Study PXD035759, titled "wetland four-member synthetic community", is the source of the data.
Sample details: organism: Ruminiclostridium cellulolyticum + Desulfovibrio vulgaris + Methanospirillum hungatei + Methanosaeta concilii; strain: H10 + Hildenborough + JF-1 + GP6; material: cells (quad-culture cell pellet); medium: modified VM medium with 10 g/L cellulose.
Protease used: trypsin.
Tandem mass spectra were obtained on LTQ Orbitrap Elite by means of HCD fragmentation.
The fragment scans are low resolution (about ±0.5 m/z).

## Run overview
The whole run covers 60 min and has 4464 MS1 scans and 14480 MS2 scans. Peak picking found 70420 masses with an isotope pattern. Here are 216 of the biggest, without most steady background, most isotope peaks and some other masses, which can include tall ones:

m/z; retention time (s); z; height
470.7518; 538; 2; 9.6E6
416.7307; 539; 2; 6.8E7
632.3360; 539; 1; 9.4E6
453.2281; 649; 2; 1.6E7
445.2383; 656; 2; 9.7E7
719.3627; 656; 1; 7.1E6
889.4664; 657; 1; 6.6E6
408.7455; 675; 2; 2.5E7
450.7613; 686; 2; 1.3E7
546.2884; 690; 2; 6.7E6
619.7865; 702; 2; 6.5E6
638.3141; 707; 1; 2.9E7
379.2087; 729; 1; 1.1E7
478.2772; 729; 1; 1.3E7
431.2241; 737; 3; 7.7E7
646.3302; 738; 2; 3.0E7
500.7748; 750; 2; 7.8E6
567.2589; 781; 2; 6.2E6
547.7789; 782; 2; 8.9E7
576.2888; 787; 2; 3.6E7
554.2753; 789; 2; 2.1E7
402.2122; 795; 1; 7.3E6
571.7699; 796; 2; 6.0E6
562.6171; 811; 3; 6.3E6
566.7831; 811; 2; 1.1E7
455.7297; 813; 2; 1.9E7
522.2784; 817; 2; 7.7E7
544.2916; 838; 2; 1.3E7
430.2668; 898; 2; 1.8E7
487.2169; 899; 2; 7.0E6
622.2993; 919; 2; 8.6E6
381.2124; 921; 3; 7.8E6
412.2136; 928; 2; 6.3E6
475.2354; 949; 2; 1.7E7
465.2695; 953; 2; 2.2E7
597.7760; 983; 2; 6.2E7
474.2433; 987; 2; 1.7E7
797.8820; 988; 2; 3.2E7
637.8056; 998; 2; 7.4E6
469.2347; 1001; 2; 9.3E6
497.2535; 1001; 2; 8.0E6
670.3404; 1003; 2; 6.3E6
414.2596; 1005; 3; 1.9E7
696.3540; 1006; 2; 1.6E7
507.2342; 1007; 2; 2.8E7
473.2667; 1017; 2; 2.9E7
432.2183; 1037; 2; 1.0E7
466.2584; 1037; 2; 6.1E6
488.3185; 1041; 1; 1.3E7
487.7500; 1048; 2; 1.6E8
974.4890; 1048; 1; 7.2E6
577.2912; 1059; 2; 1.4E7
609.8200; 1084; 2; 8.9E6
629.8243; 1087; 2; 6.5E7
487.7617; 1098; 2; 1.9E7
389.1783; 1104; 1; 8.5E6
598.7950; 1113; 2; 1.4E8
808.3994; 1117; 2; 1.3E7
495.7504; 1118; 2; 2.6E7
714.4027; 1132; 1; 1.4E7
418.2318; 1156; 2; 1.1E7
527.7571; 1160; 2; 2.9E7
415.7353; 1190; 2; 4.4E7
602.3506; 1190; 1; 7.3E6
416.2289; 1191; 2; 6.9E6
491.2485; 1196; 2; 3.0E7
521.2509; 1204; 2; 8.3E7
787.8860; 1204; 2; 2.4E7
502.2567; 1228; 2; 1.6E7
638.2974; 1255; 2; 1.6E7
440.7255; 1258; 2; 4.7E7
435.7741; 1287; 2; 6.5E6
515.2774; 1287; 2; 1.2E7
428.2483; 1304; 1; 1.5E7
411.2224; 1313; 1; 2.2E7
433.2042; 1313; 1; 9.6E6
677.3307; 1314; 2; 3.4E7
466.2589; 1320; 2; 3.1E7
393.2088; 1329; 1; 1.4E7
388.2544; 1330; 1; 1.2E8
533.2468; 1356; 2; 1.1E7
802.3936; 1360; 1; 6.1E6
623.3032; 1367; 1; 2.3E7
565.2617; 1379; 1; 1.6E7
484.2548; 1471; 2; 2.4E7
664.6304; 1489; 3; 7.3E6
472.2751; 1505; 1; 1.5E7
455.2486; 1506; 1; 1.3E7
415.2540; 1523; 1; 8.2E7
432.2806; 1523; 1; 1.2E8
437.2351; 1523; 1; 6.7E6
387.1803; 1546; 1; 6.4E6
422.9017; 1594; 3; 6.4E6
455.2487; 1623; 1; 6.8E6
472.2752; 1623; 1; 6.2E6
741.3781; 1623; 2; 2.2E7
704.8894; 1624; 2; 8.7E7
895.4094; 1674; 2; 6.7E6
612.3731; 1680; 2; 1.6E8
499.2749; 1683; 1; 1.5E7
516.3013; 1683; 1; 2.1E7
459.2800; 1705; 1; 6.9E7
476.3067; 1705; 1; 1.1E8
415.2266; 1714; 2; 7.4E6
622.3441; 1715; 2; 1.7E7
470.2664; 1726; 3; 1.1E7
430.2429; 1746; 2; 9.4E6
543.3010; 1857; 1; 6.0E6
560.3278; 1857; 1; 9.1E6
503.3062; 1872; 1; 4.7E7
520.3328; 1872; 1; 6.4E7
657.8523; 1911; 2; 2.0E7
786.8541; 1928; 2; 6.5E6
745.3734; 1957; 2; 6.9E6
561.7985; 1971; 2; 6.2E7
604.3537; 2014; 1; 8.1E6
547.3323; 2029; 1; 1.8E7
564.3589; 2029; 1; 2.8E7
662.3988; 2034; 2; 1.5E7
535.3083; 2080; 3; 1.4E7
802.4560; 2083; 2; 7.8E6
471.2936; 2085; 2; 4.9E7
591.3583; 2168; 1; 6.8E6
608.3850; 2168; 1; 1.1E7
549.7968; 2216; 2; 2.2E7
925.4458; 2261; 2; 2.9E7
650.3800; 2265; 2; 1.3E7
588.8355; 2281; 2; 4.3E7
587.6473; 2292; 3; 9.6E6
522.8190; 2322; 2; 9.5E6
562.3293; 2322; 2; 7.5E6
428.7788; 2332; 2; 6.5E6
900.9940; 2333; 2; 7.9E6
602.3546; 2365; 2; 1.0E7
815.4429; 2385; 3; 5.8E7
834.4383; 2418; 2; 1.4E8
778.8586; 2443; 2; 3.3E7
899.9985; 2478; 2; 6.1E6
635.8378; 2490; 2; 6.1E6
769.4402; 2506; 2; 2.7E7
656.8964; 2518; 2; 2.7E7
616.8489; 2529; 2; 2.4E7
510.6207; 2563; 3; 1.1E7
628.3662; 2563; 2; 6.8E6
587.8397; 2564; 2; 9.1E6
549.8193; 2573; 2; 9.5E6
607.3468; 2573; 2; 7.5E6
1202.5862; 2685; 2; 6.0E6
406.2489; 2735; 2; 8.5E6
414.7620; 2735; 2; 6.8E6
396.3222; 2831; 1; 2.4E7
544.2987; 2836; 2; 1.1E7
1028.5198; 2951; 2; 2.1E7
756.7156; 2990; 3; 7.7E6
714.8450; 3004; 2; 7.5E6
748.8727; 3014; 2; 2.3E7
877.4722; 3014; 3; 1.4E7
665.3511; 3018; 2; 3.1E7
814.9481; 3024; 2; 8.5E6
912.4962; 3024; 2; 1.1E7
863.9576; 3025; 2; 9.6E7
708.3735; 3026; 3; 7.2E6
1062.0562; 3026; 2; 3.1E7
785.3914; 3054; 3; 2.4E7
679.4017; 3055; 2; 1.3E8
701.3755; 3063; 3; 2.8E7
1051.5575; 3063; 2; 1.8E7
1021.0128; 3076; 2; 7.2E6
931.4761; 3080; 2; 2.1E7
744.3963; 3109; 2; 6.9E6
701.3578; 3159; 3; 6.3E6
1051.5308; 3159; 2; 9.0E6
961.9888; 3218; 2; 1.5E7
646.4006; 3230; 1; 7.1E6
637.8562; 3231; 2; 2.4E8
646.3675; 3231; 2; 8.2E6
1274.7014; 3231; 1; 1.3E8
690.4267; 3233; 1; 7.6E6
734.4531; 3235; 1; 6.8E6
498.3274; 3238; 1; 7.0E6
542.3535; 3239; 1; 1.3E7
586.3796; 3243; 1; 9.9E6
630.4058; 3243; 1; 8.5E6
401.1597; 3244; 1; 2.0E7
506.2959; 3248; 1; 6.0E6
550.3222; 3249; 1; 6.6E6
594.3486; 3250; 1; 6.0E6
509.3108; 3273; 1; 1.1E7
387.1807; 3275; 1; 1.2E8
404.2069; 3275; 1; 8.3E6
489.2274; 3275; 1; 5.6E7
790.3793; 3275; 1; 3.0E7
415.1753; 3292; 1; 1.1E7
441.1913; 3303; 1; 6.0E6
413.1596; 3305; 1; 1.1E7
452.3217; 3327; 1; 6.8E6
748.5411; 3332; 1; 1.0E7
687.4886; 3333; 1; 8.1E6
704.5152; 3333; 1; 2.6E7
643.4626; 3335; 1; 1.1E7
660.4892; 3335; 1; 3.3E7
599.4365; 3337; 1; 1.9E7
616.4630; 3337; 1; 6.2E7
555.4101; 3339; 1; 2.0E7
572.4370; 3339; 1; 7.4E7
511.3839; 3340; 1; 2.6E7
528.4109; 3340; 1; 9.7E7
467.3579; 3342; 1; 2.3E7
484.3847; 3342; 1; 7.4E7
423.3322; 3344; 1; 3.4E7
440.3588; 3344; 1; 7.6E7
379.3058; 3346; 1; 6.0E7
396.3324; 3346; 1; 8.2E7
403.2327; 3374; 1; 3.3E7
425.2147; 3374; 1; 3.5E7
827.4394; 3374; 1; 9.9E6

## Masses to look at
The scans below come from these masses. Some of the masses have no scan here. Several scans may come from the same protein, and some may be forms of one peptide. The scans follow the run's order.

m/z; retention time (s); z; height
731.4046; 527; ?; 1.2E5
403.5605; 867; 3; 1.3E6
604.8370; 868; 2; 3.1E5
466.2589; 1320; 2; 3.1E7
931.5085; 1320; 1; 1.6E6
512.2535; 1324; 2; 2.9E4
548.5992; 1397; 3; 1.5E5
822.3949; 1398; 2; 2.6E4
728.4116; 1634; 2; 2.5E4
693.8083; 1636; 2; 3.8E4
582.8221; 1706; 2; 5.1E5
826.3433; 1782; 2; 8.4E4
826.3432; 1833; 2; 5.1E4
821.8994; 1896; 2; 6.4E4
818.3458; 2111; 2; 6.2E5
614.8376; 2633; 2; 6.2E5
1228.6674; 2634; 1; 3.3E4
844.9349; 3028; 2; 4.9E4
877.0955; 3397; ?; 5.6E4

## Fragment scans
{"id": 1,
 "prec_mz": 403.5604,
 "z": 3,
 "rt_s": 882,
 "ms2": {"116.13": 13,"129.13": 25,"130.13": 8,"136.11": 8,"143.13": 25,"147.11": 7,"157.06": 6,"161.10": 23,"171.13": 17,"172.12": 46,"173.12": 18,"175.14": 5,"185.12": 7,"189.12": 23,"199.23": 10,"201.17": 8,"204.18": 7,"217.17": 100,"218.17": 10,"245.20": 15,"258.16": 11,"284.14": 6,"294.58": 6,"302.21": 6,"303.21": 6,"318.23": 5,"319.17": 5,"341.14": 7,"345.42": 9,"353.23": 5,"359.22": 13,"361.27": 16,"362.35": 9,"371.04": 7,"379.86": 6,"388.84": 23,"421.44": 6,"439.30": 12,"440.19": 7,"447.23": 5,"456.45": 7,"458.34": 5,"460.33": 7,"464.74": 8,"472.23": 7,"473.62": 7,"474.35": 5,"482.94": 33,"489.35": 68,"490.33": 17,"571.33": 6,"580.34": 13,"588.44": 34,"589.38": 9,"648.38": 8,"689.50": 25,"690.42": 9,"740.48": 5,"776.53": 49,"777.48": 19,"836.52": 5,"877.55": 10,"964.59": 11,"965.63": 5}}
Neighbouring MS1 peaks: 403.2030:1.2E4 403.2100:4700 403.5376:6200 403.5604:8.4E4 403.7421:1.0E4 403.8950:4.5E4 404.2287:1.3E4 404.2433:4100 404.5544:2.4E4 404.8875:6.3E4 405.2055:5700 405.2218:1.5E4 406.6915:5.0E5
Sequences that fit:
  MISTSTVSVRK, 99%
Protein: 2-isopropylmalate synthase (leuA, B8I1T7)
Assigned peaks: 147.11: y1 +K | 489.35: y4 +SVR | 588.44: y5 +V | 689.50: y6 +T | 345.42: y6++ | 776.53: y7 +S | 388.84: y7++ | 877.55: y8 +T | 439.30: y8++ | 964.59: y9 +S | 482.94: y9++ | 245.20: b2 +MI | 129.13: y1-H2O | 379.86: y7-H2O++ | 302.21: b6-H2O++ | 217.17: a2 | 490.33: y4 iso1 | 589.38: y5 iso1 | 690.42: y6 iso1 | 777.48: y7 iso1 | 965.63: y9 iso1

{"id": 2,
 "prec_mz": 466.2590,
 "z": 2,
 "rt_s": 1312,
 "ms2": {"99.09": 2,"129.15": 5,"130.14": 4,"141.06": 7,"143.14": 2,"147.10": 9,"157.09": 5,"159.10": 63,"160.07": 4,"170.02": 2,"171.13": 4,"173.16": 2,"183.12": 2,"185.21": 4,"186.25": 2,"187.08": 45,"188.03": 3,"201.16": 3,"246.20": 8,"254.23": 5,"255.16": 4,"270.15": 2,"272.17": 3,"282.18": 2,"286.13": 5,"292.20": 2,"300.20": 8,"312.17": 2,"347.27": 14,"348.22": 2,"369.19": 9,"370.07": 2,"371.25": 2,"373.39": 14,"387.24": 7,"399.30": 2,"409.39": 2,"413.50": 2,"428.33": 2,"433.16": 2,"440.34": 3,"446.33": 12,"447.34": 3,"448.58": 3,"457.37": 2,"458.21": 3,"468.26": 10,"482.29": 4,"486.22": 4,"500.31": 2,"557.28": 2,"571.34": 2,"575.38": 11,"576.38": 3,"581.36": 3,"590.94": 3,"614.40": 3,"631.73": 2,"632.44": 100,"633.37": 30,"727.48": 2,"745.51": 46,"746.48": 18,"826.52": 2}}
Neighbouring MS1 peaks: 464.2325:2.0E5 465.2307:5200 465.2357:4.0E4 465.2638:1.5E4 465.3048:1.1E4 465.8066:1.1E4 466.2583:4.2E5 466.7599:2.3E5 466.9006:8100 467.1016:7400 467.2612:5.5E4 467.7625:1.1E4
Sequences that fit:
  DALGEVTVK, 99%
Protein: 2-isopropylmalate synthase (leuA, B8I1T7)
Assigned peaks: 147.10: y1 +K | 246.20: y2 +V | 347.27: y3 +T | 446.33: y4 +V | 575.38: y5 +E | 632.44: y6 +G | 745.51: y7 +L | 373.39: y7++ | 187.08: b2 +DA | 300.20: b3 +L | 486.22: b5 +GE | 129.15: y1-H2O | 614.40: y6-H2O | 282.18: b3-H2O | 468.26: b5-H2O | 159.10: a2 | 272.17: a3 | 458.21: a5 | 457.37: precursor-H2O++ | 447.34: y4 iso1 | 576.38: y5 iso1 | 633.37: y6 iso1 | 746.48: y7 iso1

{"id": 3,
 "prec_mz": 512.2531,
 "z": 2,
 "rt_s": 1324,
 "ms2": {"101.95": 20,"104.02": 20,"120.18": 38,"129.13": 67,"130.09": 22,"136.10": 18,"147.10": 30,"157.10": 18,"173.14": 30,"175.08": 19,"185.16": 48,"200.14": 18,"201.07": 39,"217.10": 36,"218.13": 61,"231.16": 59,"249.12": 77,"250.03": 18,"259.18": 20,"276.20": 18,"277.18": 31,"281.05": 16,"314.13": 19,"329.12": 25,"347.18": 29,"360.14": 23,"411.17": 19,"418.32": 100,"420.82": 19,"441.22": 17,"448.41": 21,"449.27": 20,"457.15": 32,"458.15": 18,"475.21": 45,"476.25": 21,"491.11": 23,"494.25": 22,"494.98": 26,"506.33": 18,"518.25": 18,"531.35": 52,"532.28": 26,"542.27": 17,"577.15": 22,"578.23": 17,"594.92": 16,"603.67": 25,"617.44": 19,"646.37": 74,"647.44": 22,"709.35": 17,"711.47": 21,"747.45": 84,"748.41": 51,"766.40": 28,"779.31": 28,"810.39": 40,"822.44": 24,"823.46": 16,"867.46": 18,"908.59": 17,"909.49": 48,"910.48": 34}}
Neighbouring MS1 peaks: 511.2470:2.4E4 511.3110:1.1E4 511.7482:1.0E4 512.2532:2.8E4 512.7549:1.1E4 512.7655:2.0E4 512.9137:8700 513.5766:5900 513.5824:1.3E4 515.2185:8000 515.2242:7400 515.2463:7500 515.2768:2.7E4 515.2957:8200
Sequences that fit:
  EFTDIAEAK, 99%
Protein: FAD-dependent pyridine nucleotide-disulphide oxidoreductase (Ccel_2483, B8I646)
Assigned peaks: 147.10: y1 +K | 218.13: y2 +A | 347.18: y3 +E | 418.32: y4 +A | 531.35: y5 +I | 646.37: y6 +D | 747.45: y7 +T | 277.18: b2 +EF | 129.13: y1-H2O | 200.14: y2-H2O | 259.18: b2-H2O | 360.14: b3-H2O | 475.21: b4-H2O | 249.12: a2 | 120.18: imm F | 647.44: y6 iso1 | 748.41: y7 iso1

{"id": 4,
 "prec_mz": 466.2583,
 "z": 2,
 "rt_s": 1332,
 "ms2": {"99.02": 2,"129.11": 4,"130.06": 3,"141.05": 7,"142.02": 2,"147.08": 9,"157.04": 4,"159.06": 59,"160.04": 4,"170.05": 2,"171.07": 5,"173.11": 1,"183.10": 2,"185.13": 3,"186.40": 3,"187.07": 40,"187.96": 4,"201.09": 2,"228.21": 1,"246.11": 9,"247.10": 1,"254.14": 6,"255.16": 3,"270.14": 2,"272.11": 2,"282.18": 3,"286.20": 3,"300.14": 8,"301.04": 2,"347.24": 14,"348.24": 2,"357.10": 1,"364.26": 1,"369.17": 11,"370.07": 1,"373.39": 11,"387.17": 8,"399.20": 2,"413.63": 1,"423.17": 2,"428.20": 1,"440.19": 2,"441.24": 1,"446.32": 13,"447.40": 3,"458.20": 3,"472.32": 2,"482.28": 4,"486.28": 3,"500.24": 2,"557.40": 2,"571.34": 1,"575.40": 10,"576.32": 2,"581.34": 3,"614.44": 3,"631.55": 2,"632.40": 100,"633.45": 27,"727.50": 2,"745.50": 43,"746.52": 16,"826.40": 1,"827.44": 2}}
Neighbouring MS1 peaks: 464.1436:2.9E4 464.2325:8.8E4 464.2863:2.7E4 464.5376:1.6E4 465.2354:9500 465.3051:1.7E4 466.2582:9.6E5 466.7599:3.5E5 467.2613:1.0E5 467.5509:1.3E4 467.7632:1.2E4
Same precursor as scan 2 and at about the same time. Recurring here: scan 2's y1, y2, y3, y4, y5, y6, y7 and y7++.
Sequences that fit:
  DALGEVTVK, 99%
Protein: 2-isopropylmalate synthase (leuA, B8I1T7)
Assigned peaks: 147.08: y1 +K | 246.11: y2 +V | 347.24: y3 +T | 446.32: y4 +V | 575.40: y5 +E | 632.40: y6 +G | 745.50: y7 +L | 373.39: y7++ | 187.07: b2 +DA | 300.14: b3 +L | 486.28: b5 +GE | 129.11: y1-H2O | 614.44: y6-H2O | 282.18: b3-H2O | 159.06: a2 | 458.20: a5 | 447.40: y4 iso1 | 576.32: y5 iso1 | 633.45: y6 iso1 | 746.52: y7 iso1

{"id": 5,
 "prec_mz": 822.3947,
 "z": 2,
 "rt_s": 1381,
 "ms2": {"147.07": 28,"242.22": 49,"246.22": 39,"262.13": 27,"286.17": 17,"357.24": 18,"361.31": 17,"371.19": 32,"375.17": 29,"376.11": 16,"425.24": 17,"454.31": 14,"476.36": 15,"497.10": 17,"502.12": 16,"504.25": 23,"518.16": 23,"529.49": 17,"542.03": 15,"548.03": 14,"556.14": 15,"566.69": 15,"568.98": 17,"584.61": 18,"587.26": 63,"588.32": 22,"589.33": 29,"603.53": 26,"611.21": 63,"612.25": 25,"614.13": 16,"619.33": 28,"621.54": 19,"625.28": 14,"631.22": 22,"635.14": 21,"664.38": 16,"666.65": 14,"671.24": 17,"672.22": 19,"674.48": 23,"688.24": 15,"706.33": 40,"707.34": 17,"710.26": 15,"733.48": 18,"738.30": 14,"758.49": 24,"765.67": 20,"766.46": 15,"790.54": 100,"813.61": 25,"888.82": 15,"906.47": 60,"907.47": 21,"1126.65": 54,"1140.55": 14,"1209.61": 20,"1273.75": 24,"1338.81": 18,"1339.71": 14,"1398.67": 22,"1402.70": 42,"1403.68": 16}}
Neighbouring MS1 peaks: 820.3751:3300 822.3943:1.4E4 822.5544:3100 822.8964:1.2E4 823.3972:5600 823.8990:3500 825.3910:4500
Sequences that fit:
  LKEM[+15.9949]GYSLSDEEVK, 99%
Protein: 2-isopropylmalate synthase (leuA, B8I1T7)
Assigned peaks: 147.07: y1 +K | 246.22: y2 +V | 375.17: y3 +E | 504.25: y4 +E | 619.33: y5 +D | 706.33: y6 +S | 906.47: y8 +SL | 1126.65: y10 +GY | 1273.75: y11 +M[+15.9949] | 1402.70: y12 +E | 242.22: b2 +LK | 371.19: b3 +E | 518.16: b4 +M[+15.9949] | 738.30: b6 +GY | 1140.55: b10 | 1398.67: b12 +EE | 357.24: y3-H2O | 710.26: a6 | 813.61: precursor-H2O++ | 707.34: y6 iso1 | 907.47: y8 iso1 | 1403.68: y12 iso1

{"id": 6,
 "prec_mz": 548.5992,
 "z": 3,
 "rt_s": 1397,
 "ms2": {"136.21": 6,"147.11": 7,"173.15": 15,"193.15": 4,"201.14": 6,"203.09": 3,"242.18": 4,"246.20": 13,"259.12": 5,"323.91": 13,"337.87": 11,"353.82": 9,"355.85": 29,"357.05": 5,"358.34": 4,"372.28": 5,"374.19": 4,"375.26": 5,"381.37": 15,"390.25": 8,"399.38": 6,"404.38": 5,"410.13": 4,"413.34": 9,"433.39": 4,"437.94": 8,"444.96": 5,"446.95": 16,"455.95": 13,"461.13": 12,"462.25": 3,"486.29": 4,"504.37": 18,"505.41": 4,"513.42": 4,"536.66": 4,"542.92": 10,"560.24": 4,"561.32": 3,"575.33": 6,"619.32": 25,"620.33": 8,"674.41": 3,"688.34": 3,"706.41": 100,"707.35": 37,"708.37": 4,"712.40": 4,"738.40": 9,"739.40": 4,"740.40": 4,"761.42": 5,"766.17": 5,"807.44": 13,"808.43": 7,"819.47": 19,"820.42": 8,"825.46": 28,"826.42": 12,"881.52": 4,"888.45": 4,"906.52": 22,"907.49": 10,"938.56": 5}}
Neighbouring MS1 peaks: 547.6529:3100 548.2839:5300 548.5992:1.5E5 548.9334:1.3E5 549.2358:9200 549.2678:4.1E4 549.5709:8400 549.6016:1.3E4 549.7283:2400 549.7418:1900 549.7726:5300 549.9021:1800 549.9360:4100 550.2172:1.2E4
Same neutral mass as scan 5, in a different charge state and at about the same time. The peaks in common include that scan's b6, y1, y2, y3, y4, y5, y6 and y8.
Sequences that fit:
  LKEM[+15.9949]GYSLSDEEVK, 99%
Protein: 2-isopropylmalate synthase (leuA, B8I1T7)
Assigned peaks: 147.11: y1 +K | 246.20: y2 +V | 375.26: y3 +E | 504.37: y4 +E | 619.32: y5 +D | 706.41: y6 +S | 353.82: y6++ | 819.47: y7 +L | 906.52: y8 +S | 242.18: b2 +LK | 575.33: b5 +EM[+15.9949]G | 738.40: b6 +Y | 825.46: b7 +S | 413.34: b7++ | 938.56: b8 +L | 513.42: b9++ +S | 486.29: y4-H2O | 688.34: y6-H2O | 888.45: y8-H2O | 807.44: b7-H2O | 542.92: precursor-H2O+++ | 136.21: imm Y | 505.41: y4 iso1 | 620.33: y5 iso1 | 707.35: y6 iso1 | 739.40: b6 iso1 | 820.42: y7 iso1 | 826.42: b7 iso1 | 907.49: y8 iso1

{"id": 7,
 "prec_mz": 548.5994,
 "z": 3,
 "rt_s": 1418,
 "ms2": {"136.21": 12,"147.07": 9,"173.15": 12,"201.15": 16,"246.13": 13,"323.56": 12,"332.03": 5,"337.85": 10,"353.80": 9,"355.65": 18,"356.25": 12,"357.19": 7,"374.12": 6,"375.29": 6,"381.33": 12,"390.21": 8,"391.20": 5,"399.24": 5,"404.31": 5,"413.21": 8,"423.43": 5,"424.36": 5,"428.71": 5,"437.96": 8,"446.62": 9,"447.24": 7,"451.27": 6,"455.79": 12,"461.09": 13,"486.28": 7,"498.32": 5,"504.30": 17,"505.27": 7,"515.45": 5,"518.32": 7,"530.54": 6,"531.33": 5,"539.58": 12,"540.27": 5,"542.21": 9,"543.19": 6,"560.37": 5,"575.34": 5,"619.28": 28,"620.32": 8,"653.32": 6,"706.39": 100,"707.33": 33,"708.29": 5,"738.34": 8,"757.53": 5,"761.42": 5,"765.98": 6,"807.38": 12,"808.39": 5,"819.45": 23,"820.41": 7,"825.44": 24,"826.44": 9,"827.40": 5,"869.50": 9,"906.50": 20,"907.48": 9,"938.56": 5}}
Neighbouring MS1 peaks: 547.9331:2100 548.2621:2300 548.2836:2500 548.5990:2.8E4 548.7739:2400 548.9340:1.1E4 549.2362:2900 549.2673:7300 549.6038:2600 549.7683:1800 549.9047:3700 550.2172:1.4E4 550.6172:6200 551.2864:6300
Same precursor as scan 6 and at about the same time. Recurring here: that scan's y1, y2, y4, y5, y6, y6++, y7 and y8.
Sequences that fit:
  LKEM[+15.9949]GYSLSDEEVK, 99%
Protein: 2-isopropylmalate synthase (leuA, B8I1T7)
Assigned peaks: 147.07: y1 +K | 246.13: y2 +V | 504.30: y4 +EE | 619.28: y5 +D | 706.39: y6 +S | 353.80: y6++ | 819.45: y7 +L | 906.50: y8 +S | 765.98: y13++ | 518.32: b4 | 575.34: b5 +G | 738.34: b6 +Y | 825.44: b7 +S | 413.21: b7++ | 938.56: b8 +L | 486.28: y4-H2O | 807.38: b7-H2O | 136.21: imm Y | 505.27: y4 iso1 | 620.32: y5 iso1 | 707.33: y6 iso1 | 820.41: y7 iso1 | 826.44: b7 iso1 | 907.48: y8 iso1

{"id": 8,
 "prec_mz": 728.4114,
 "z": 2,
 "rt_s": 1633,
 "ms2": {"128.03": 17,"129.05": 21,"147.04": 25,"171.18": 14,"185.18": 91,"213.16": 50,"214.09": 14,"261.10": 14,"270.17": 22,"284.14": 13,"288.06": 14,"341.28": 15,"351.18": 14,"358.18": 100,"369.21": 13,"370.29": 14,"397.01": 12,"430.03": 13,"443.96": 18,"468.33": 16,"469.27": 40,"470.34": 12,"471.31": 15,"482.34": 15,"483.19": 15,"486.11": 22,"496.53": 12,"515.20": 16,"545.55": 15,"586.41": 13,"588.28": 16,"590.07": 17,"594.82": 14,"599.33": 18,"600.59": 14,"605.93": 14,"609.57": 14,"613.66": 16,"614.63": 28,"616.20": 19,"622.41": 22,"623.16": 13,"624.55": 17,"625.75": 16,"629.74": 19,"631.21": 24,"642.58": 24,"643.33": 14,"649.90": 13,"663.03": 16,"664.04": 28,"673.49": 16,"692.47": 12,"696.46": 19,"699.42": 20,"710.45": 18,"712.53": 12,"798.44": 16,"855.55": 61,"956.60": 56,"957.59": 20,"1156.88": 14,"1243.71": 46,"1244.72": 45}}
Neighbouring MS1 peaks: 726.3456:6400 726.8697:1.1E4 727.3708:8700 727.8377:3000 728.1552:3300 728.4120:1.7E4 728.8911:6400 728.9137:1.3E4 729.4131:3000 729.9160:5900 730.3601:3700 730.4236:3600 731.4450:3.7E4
Sequences that fit:
  LVSSLTGVNVQPNK, 99%
Protein: 2-isopropylmalate synthase (leuA, B8I1T7)
Assigned peaks: 147.04: y1 +K | 261.10: y2 +N | 358.18: y3 +P | 486.11: y4 +Q | 699.42: y6 +NV | 798.44: y7 +V | 855.55: y8 +G | 956.60: y9 +T | 1156.88: y11 +SL | 1243.71: y12 +S | 622.41: y12++ | 213.16: b2 +LV | 129.05: y1-H2O | 468.33: y4-H2O | 469.27: y4-NH3 | 369.21: b4-H2O | 482.34: b5-H2O | 185.18: a2 | 470.34: y4-NH3 iso1 | 957.59: y9 iso1 | 1244.72: y12 iso1

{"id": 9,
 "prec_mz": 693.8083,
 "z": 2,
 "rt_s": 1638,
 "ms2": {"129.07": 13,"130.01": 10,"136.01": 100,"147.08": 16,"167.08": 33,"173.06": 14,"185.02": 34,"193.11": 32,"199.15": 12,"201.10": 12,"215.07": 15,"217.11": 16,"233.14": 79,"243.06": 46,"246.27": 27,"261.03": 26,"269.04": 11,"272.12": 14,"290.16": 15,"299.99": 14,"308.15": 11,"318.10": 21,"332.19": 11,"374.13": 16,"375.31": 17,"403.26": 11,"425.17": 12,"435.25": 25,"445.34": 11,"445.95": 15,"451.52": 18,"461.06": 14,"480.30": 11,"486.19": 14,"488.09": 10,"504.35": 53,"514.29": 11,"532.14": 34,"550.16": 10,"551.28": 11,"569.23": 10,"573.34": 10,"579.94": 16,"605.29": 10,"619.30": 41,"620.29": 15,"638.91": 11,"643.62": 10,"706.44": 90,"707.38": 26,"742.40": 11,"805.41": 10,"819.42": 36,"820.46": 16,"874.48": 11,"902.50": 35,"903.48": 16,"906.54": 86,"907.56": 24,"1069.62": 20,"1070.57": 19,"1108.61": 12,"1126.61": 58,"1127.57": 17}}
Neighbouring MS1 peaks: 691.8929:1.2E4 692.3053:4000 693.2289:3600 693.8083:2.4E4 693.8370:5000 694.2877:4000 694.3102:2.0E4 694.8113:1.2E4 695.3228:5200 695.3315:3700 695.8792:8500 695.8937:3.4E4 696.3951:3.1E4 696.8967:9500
Relative to scan 5, this peptide measures about 257.17 Da lighter. Recurring here: that scan's y1, y2, y3, y4, y5, y6, y8 and y10. Shifted by that mass: scan 5's b4 to 261.03 (b2 here).
Sequences that fit:
  EMGYSLSDEEVK, 99%
Protein: 2-isopropylmalate synthase (leuA, B8I1T7)
Assigned peaks: 147.08: y1 +K | 246.27: y2 +V | 375.31: y3 +E | 504.35: y4 +E | 619.30: y5 +D | 706.44: y6 +S | 819.42: y7 +L | 906.54: y8 +S | 1069.62: y9 +Y | 1126.61: y10 +G | 261.03: b2 +EM | 318.10: b3 +G | 1108.61: y10-H2O | 243.06: b2-H2O | 233.14: a2 | 290.16: a3 | 136.01: imm Y | 620.29: y5 iso1 | 707.38: y6 iso1 | 820.46: y7 iso1 | 907.56: y8 iso1 | 1127.57: y10 iso1

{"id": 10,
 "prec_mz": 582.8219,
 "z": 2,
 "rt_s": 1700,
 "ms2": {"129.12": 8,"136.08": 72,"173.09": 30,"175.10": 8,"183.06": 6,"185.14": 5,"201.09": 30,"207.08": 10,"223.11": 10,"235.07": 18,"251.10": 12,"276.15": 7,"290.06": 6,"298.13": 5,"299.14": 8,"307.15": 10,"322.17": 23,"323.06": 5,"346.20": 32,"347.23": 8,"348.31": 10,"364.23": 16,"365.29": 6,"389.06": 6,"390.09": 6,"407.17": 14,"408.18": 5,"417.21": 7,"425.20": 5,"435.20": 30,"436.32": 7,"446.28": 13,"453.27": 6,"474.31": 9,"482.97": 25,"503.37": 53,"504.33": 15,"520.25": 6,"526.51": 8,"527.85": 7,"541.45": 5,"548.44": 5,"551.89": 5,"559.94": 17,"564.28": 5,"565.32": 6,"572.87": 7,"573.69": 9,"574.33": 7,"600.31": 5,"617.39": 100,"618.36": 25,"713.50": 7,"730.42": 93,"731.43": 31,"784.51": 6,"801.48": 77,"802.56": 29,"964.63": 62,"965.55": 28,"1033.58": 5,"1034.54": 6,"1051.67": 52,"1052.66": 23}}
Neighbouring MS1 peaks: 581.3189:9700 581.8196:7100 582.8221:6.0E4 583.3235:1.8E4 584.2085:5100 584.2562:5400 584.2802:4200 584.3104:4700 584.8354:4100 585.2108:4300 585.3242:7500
Sequences that fit:
  ISYALNGGLTR, 99%
Protein: Diadenylate cyclase (dacA, B8I0I3)
Assigned peaks: 175.10: y1 +R | 276.15: y2 +T | 446.28: y4 +GL | 503.37: y5 +G | 617.39: y6 +N | 730.42: y7 +L | 801.48: y8 +A | 964.63: y9 +Y | 482.97: y9++ | 1051.67: y10 +S | 526.51: y10++ | 201.09: b2 +IS | 364.23: b3 +Y | 435.20: b4 +A | 548.44: b5 +L | 600.31: y6-NH3 | 713.50: y7-NH3 | 784.51: y8-NH3 | 1033.58: y10-H2O | 1034.54: y10-NH3 | 183.06: b2-H2O | 346.20: b3-H2O | 417.21: b4-H2O | 173.09: a2 | 407.17: a4 | 573.69: precursor-H2O++ | 136.08: imm Y | 436.32: b4 iso1 | 504.33: y5 iso1 | 618.36: y6 iso1 | 731.43: y7 iso1 | 802.56: y8 iso1 | 965.55: y9 iso1 | 1052.66: y10 iso1

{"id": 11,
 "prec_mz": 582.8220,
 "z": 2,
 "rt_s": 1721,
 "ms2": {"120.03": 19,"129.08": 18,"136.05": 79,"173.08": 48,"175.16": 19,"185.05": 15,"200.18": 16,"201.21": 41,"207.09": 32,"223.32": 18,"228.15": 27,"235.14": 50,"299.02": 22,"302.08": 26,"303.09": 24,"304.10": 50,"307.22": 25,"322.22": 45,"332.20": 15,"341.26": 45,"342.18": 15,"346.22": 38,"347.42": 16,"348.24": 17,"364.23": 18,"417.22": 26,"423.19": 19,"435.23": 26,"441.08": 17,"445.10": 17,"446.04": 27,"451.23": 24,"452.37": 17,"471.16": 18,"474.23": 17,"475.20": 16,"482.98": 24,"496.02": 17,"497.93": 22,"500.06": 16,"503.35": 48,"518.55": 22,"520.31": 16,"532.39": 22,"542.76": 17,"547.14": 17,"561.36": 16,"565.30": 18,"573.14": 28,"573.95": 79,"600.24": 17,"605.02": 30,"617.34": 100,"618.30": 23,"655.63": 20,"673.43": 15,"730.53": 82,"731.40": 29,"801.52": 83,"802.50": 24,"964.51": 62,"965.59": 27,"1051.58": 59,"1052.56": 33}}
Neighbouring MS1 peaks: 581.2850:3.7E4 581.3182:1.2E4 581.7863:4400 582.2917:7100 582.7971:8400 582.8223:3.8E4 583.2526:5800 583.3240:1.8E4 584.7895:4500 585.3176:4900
The same precursor as scan 10 and at about the same time. The peaks in common include that scan's y1, y5, y6, y7, y8, y9, y9++ and y10.
Sequences that fit:
  ISYALNGGLTR, 99%
Protein: Diadenylate cyclase (dacA, B8I0I3)
Assigned peaks: 175.16: y1 +R | 503.35: y5 | 617.34: y6 +N | 730.53: y7 +L | 801.52: y8 +A | 964.51: y9 +Y | 482.98: y9++ | 1051.58: y10 +S | 201.21: b2 +IS | 364.23: b3 +Y | 435.23: b4 +A | 346.22: b3-H2O | 417.22: b4-H2O | 173.08: a2 | 520.31: a5 | 573.95: precursor-H2O++ | 136.05: imm Y | 618.30: y6 iso1 | 731.40: y7 iso1 | 802.50: y8 iso1 | 965.59: y9 iso1 | 1052.56: y10 iso1

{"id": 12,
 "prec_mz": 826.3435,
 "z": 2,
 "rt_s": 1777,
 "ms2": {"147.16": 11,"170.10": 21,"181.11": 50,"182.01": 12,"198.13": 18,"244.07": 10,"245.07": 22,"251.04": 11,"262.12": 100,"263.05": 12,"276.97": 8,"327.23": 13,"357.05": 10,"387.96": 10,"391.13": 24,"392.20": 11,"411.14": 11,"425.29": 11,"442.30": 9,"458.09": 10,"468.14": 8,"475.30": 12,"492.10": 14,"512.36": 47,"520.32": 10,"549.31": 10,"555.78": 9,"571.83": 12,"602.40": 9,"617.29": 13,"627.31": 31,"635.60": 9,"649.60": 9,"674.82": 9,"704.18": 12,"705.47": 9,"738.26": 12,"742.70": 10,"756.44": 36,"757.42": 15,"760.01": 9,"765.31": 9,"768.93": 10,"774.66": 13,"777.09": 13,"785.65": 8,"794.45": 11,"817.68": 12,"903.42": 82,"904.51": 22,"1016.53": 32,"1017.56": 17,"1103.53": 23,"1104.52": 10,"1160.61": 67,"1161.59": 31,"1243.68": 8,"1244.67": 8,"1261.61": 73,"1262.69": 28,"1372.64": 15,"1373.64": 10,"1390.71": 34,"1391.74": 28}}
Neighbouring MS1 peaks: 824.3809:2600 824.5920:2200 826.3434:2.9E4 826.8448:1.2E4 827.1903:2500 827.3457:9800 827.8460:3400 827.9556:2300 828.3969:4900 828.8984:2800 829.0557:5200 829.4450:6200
Sequences that fit:
  NM[+15.9949]ETGSIFEDSYDK, 99%
Protein: FAD-dependent pyridine nucleotide-disulphide oxidoreductase (Ccel_2483, B8I646)
Assigned peaks: 147.16: y1 +K | 425.29: y3 +YD | 512.36: y4 +S | 627.31: y5 +D | 756.44: y6 +E | 903.42: y7 +F | 1016.53: y8 +I | 1103.53: y9 +S | 1160.61: y10 +G | 1261.61: y11 +T | 1390.71: y12 +E | 391.13: b3 +NM[+15.9949]E | 492.10: b4 +T | 549.31: b5 +G | 738.26: y6-H2O | 1243.68: y11-H2O | 1244.67: y11-NH3 | 244.07: b2-H2O | 475.30: b4-NH3 | 245.07: b2-NH3 or y2-NH3 | 262.12: y2 or b2 | 1372.64: b12-H2O or y12-H2O | 817.68: precursor-H2O++ | 757.42: y6 iso1 | 904.51: y7 iso1 | 1017.56: y8 iso1 | 1104.52: y9 iso1 | 1161.59: y10 iso1 | 1262.69: y11 iso1 | 1391.74: y12 iso1

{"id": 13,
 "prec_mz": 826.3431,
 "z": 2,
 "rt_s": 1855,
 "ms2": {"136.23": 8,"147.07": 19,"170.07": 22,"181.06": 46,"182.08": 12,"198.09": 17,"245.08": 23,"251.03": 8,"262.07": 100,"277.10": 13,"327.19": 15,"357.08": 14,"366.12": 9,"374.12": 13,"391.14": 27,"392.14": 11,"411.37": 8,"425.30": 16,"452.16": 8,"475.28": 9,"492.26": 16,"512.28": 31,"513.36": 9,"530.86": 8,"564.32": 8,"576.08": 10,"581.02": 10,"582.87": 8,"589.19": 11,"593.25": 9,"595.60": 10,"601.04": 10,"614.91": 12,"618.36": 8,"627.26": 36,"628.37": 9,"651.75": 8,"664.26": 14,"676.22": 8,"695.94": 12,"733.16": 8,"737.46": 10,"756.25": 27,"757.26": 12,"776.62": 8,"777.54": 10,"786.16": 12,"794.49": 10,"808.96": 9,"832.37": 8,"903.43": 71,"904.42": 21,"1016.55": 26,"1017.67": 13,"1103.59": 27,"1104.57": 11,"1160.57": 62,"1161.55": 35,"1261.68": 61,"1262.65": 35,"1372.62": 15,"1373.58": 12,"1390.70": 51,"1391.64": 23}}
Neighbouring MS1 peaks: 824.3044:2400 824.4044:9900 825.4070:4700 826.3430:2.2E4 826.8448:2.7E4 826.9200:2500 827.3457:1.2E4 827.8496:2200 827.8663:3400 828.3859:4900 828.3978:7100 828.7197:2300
Same precursor as scan 12. Shared peaks include that scan's y5, y6, y7, y8, y9, y10, y11 and y12.
Sequences that fit:
  NM[+15.9949]ETGSIFEDSYDK, 99%
Protein: FAD-dependent pyridine nucleotide-disulphide oxidoreductase (Ccel_2483, B8I646)
Assigned peaks: 147.07: y1 +K | 425.30: y3 +YD | 512.28: y4 +S | 627.26: y5 +D | 756.25: y6 +E | 903.43: y7 +F | 452.16: y7++ | 1016.55: y8 +I | 1103.59: y9 +S | 1160.57: y10 +G | 581.02: y10++ | 1261.68: y11 +T | 1390.70: y12 +E | 695.94: y12++ | 391.14: b3 +NM[+15.9949]E | 492.26: b4 +T | 245.08: b2-NH3 | 374.12: b3-NH3 | 475.28: b4-NH3 | 618.36: b6-H2O | 262.07: b2 or y2 | 1372.62: b12-H2O or y12-H2O | 136.23: imm Y | 513.36: y4 iso1 | 628.37: y5 iso1 | 757.26: y6 iso1 | 904.42: y7 iso1 | 1017.67: y8 iso1 | 1104.57: y9 iso1 | 1161.55: y10 iso1 | 1262.65: y11 iso1 | 1391.64: y12 iso1

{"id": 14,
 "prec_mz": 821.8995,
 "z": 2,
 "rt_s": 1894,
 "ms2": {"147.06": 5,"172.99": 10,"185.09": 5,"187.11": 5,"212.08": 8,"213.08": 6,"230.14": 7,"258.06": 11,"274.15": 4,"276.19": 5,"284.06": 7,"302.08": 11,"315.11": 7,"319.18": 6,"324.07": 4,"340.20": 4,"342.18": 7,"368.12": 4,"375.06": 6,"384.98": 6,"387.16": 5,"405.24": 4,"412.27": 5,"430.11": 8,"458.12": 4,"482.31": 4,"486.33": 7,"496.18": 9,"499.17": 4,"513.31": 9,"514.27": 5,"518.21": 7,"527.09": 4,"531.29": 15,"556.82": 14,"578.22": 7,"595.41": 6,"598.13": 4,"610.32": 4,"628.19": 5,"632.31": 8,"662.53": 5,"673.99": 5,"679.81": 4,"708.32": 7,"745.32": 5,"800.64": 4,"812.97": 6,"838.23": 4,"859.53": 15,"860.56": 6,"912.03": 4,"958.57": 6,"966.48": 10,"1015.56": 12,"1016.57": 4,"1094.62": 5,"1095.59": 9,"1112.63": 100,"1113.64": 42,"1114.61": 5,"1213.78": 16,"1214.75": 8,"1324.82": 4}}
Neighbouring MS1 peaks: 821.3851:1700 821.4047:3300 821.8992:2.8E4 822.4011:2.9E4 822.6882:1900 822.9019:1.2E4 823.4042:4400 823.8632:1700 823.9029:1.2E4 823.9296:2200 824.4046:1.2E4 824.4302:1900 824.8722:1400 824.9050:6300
Sequences that fit:
  DGEQTPGVNLNLQ[+0.9840]EK, 98%
Protein: 2-isopropylmalate synthase (leuA, B8I1T7)
Assigned peaks: 147.06: y1 +K | 276.19: y2 +E | 405.24: y3 +Q[+0.9840] | 518.21: y4 +L | 632.31: y5 +N | 745.32: y6 +L | 859.53: y7 +N | 958.57: y8 +V | 1015.56: y9 +G | 1112.63: y10 +P | 556.82: y10++ | 1213.78: y11 +T | 172.99: b2 +DG | 302.08: b3 +E | 430.11: b4 +Q | 531.29: b5 +T | 628.19: b6 +P | 258.06: y2-H2O | 387.16: y3-H2O | 1094.62: y10-H2O | 1095.59: y10-NH3 | 1324.82: y12-NH3 | 284.06: b3-H2O | 412.27: b4-H2O | 513.31: b5-H2O | 610.32: b6-H2O | 274.15: a3 | 812.97: precursor-H2O++ | 860.56: y7 iso1 | 1016.57: y9 iso1 | 1113.64: y10 iso1 | 1214.75: y11 iso1

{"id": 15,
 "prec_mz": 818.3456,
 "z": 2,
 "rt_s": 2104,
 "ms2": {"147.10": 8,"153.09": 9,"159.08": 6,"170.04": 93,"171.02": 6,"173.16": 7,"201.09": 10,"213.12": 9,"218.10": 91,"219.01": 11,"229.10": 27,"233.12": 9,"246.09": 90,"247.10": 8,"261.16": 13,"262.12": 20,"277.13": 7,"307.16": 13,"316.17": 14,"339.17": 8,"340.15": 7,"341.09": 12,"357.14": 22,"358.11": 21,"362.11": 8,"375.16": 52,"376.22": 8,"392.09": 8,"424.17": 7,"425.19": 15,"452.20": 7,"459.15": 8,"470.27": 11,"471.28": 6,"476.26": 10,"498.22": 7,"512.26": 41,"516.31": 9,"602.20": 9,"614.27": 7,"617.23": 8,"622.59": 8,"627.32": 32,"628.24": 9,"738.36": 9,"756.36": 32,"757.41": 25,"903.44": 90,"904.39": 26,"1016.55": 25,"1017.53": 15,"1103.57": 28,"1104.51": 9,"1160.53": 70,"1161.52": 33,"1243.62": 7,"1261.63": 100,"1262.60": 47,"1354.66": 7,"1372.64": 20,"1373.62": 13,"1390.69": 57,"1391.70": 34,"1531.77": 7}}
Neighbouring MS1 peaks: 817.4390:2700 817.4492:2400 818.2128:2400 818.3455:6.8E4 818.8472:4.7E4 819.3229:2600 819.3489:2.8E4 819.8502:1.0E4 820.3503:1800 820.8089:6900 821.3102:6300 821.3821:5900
Compared with scan 13, the neutral mass is about 16.00 Da lighter. Recurring here: scan 13's y6, y7, y7++, y8, y9, y10, y11 and y12. Shifted by that mass: that scan's b3 to 375.16, b4 to 476.26.
Sequences that fit:
  NMETGSIFEDSYDK, 99%
Protein: FAD-dependent pyridine nucleotide-disulphide oxidoreductase (Ccel_2483, B8I646)
Assigned peaks: 147.10: y1 +K | 262.12: y2 +D | 425.19: y3 +Y | 512.26: y4 +S | 627.32: y5 +D | 756.36: y6 +E | 903.44: y7 +F | 452.20: y7++ | 1016.55: y8 +I | 1103.57: y9 +S | 1160.53: y10 +G | 1261.63: y11 +T | 1390.69: y12 +E | 246.09: b2 +NM | 375.16: b3 +E | 476.26: b4 +T | 738.36: y6-H2O | 1243.62: y11-H2O | 1372.64: y12-H2O | 229.10: b2-NH3 | 357.14: b3-H2O | 459.15: b4-NH3 | 516.31: b5-NH3 | 602.20: b6-H2O | 218.10: a2 | 376.22: b3 iso1 | 628.24: y5 iso1 | 904.39: y7 iso1 | 1017.53: y8 iso1 | 1104.51: y9 iso1 | 1161.52: y10 iso1 | 1262.60: y11 iso1 | 1391.70: y12 iso1

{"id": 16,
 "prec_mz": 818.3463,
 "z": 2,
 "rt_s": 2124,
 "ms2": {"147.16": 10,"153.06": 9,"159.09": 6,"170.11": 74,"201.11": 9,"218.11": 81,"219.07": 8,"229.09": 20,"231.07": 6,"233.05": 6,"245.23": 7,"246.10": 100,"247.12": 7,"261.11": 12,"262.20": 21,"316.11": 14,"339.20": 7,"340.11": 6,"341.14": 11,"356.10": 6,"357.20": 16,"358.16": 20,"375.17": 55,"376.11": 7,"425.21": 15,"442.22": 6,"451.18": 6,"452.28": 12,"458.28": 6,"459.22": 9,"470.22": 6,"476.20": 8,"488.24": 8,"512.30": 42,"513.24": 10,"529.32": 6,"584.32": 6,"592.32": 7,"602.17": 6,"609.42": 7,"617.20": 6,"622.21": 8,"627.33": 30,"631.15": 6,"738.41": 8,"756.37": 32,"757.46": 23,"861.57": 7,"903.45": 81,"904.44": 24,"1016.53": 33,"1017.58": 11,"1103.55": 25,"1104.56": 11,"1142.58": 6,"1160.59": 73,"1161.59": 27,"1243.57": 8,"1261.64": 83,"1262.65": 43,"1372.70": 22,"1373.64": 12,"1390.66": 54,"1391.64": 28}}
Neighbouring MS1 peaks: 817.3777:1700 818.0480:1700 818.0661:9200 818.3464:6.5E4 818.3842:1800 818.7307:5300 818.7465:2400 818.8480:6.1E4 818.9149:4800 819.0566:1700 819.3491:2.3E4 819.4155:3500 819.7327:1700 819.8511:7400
Same precursor as scan 15 and at about the same time. Recurring here: scan 15's y6, y7, y7++, y8, y9, y10, y11 and y12.
Sequences that fit:
  NMETGSIFEDSYDK, 99%
Protein: FAD-dependent pyridine nucleotide-disulphide oxidoreductase (Ccel_2483, B8I646)
Assigned peaks: 147.16: y1 +K | 262.20: y2 +D | 425.21: y3 +Y | 512.30: y4 +S | 627.33: y5 +D | 756.37: y6 +E | 903.45: y7 +F | 452.28: y7++ | 1016.53: y8 +I | 1103.55: y9 +S | 1160.59: y10 +G | 1261.64: y11 +T | 1390.66: y12 +E | 246.10: b2 +NM | 375.17: b3 +E | 476.20: b4 +T | 245.23: y2-NH3 | 609.42: y5-H2O | 738.41: y6-H2O | 1142.58: y10-H2O | 1243.57: y11-H2O | 1372.70: y12-H2O | 229.09: b2-NH3 | 357.20: b3-H2O | 358.16: b3-NH3 | 458.28: b4-H2O | 459.22: b4-NH3 | 602.17: b6-H2O | 218.11: a2 | 592.32: a6 | 376.11: b3 iso1 | 513.24: y4 iso1 | 904.44: y7 iso1 | 1017.58: y8 iso1 | 1104.56: y9 iso1 | 1161.59: y10 iso1 | 1262.65: y11 iso1 | 1391.64: y12 iso1

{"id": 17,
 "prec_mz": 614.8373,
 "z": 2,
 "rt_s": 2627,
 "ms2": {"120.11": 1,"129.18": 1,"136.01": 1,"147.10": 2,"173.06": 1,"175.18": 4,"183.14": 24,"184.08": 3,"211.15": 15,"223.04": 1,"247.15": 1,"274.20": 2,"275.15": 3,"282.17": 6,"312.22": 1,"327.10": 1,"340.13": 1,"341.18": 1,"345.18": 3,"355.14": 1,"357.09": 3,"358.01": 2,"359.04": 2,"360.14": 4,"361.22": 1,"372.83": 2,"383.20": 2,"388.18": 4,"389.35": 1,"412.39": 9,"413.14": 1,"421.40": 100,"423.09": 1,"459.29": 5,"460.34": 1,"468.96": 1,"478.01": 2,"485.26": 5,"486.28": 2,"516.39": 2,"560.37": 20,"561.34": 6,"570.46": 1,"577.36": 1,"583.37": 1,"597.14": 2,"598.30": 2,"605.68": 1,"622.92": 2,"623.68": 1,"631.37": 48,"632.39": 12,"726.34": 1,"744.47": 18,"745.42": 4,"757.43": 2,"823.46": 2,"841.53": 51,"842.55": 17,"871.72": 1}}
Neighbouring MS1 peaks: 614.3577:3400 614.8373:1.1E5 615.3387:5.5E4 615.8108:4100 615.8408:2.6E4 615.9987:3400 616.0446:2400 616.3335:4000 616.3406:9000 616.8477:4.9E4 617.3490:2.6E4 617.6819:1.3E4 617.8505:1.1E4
Sequences that fit:
  [-17.0265]-QYIPLATNAVR, 99%
Protein: FAD-dependent pyridine nucleotide-disulphide oxidoreductase (Ccel_2483, B8I646)
Assigned peaks: 175.18: y1 +R | 345.18: y3 +AV | 459.29: y4 +N | 560.37: y5 +T | 631.37: y6 +A | 744.47: y7 +L | 841.53: y8 +P | 421.40: y8++ | 478.01: y9++ +I | 275.15: b2 +[-17.0265]-QY | 388.18: b3 +I | 485.26: b4 +P | 598.30: b5 +L | 823.46: y8-H2O | 412.39: y8-H2O++ | 360.14: a3 | 389.35: b3 iso1 | 460.34: y4 iso1 | 486.28: b4 iso1 | 561.34: y5 iso1 | 632.39: y6 iso1 | 745.42: y7 iso1 | 842.55: y8 iso1

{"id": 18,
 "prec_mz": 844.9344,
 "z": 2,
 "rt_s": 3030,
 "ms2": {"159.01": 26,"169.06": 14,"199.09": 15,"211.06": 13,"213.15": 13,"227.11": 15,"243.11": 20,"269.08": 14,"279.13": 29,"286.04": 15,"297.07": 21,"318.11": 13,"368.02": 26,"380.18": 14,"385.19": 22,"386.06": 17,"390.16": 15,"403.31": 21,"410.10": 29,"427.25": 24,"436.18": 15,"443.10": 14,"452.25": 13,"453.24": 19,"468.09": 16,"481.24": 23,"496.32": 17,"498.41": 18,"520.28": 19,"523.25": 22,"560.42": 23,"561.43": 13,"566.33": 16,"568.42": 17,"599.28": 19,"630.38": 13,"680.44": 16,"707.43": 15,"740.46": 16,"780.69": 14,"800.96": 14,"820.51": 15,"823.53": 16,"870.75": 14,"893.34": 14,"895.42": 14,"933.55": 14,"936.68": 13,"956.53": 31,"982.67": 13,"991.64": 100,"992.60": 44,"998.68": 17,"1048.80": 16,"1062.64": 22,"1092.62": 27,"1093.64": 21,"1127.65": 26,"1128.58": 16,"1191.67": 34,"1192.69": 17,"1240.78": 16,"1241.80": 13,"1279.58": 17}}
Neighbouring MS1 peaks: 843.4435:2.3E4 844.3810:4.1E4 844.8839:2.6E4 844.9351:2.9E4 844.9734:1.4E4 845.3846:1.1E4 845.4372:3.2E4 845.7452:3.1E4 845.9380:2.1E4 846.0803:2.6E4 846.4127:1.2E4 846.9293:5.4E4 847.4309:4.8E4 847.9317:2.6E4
Sequences that fit:
  AGNAALEEIIM[+15.9949]GINTR, 99%
Protein: 2-isopropylmalate synthase (leuA, B8I1T7)
Assigned peaks: 390.16: y3 +NTR | 560.42: y5 +GI | 707.43: y6 +M[+15.9949] | 820.51: y7 +I | 933.55: y8 +I | 1062.64: y9 +E | 1191.67: y10 +E | 243.11: b3 +AGN | 385.19: b5 +AA | 498.41: b6 +L | 982.67: b10 | 481.24: b6-NH3 | 599.28: a7 | 1192.69: y10 iso1

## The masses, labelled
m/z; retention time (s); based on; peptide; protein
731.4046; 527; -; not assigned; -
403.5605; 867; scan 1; MISTSTVSVRK; leuA
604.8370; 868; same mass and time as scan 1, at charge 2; MISTSTVSVRK; leuA
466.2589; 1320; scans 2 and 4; DALGEVTVK; leuA
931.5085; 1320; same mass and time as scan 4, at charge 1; DALGEVTVK; leuA
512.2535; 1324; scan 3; EFTDIAEAK; FAD-dependent pyridine nucleotide-disulphide oxidoreductase (B8I646)
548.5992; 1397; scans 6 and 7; LKEM[+15.9949]GYSLSDEEVK; leuA
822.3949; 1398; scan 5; LKEM[+15.9949]GYSLSDEEVK; leuA
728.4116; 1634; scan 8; LVSSLTGVNVQPNK; leuA
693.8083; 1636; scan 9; EMGYSLSDEEVK; leuA
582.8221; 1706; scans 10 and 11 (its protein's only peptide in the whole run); ISYALNGGLTR; dacA (rests on one peptide)
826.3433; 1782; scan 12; NM[+15.9949]ETGSIFEDSYDK; FAD-dependent pyridine nucleotide-disulphide oxidoreductase (B8I646)
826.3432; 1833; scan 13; NM[+15.9949]ETGSIFEDSYDK; FAD-dependent pyridine nucleotide-disulphide oxidoreductase (B8I646)
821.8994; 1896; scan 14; DGEQTPGVNLNLQ[+0.9840]EK; leuA
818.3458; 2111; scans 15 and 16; NMETGSIFEDSYDK; FAD-dependent pyridine nucleotide-disulphide oxidoreductase (B8I646)
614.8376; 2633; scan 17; [-17.0265]-QYIPLATNAVR; FAD-dependent pyridine nucleotide-disulphide oxidoreductase (B8I646)
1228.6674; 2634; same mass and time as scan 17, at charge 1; [-17.0265]-QYIPLATNAVR; FAD-dependent pyridine nucleotide-disulphide oxidoreductase (B8I646)
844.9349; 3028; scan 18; AGNAALEEIIM[+15.9949]GINTR; leuA
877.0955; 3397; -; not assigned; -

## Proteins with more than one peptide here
- Scans 1, 2, 4, 5, 6, 7, 8, 9, 14 and 18: 7 peptides of 2-isopropylmalate synthase (leuA, B8I1T7). These scans cover residues 14-28, 236-251, 272-285, 341-354, 402-412 and 457-465 of its 508 residues.
- Scans 3, 12, 13, 15, 16 and 17: 3 peptides of FAD-dependent pyridine nucleotide-disulphide oxidoreductase (Ccel_2483, B8I646). These scans cover residues 93-106, 190-198 and 293-303 of its 444 residues.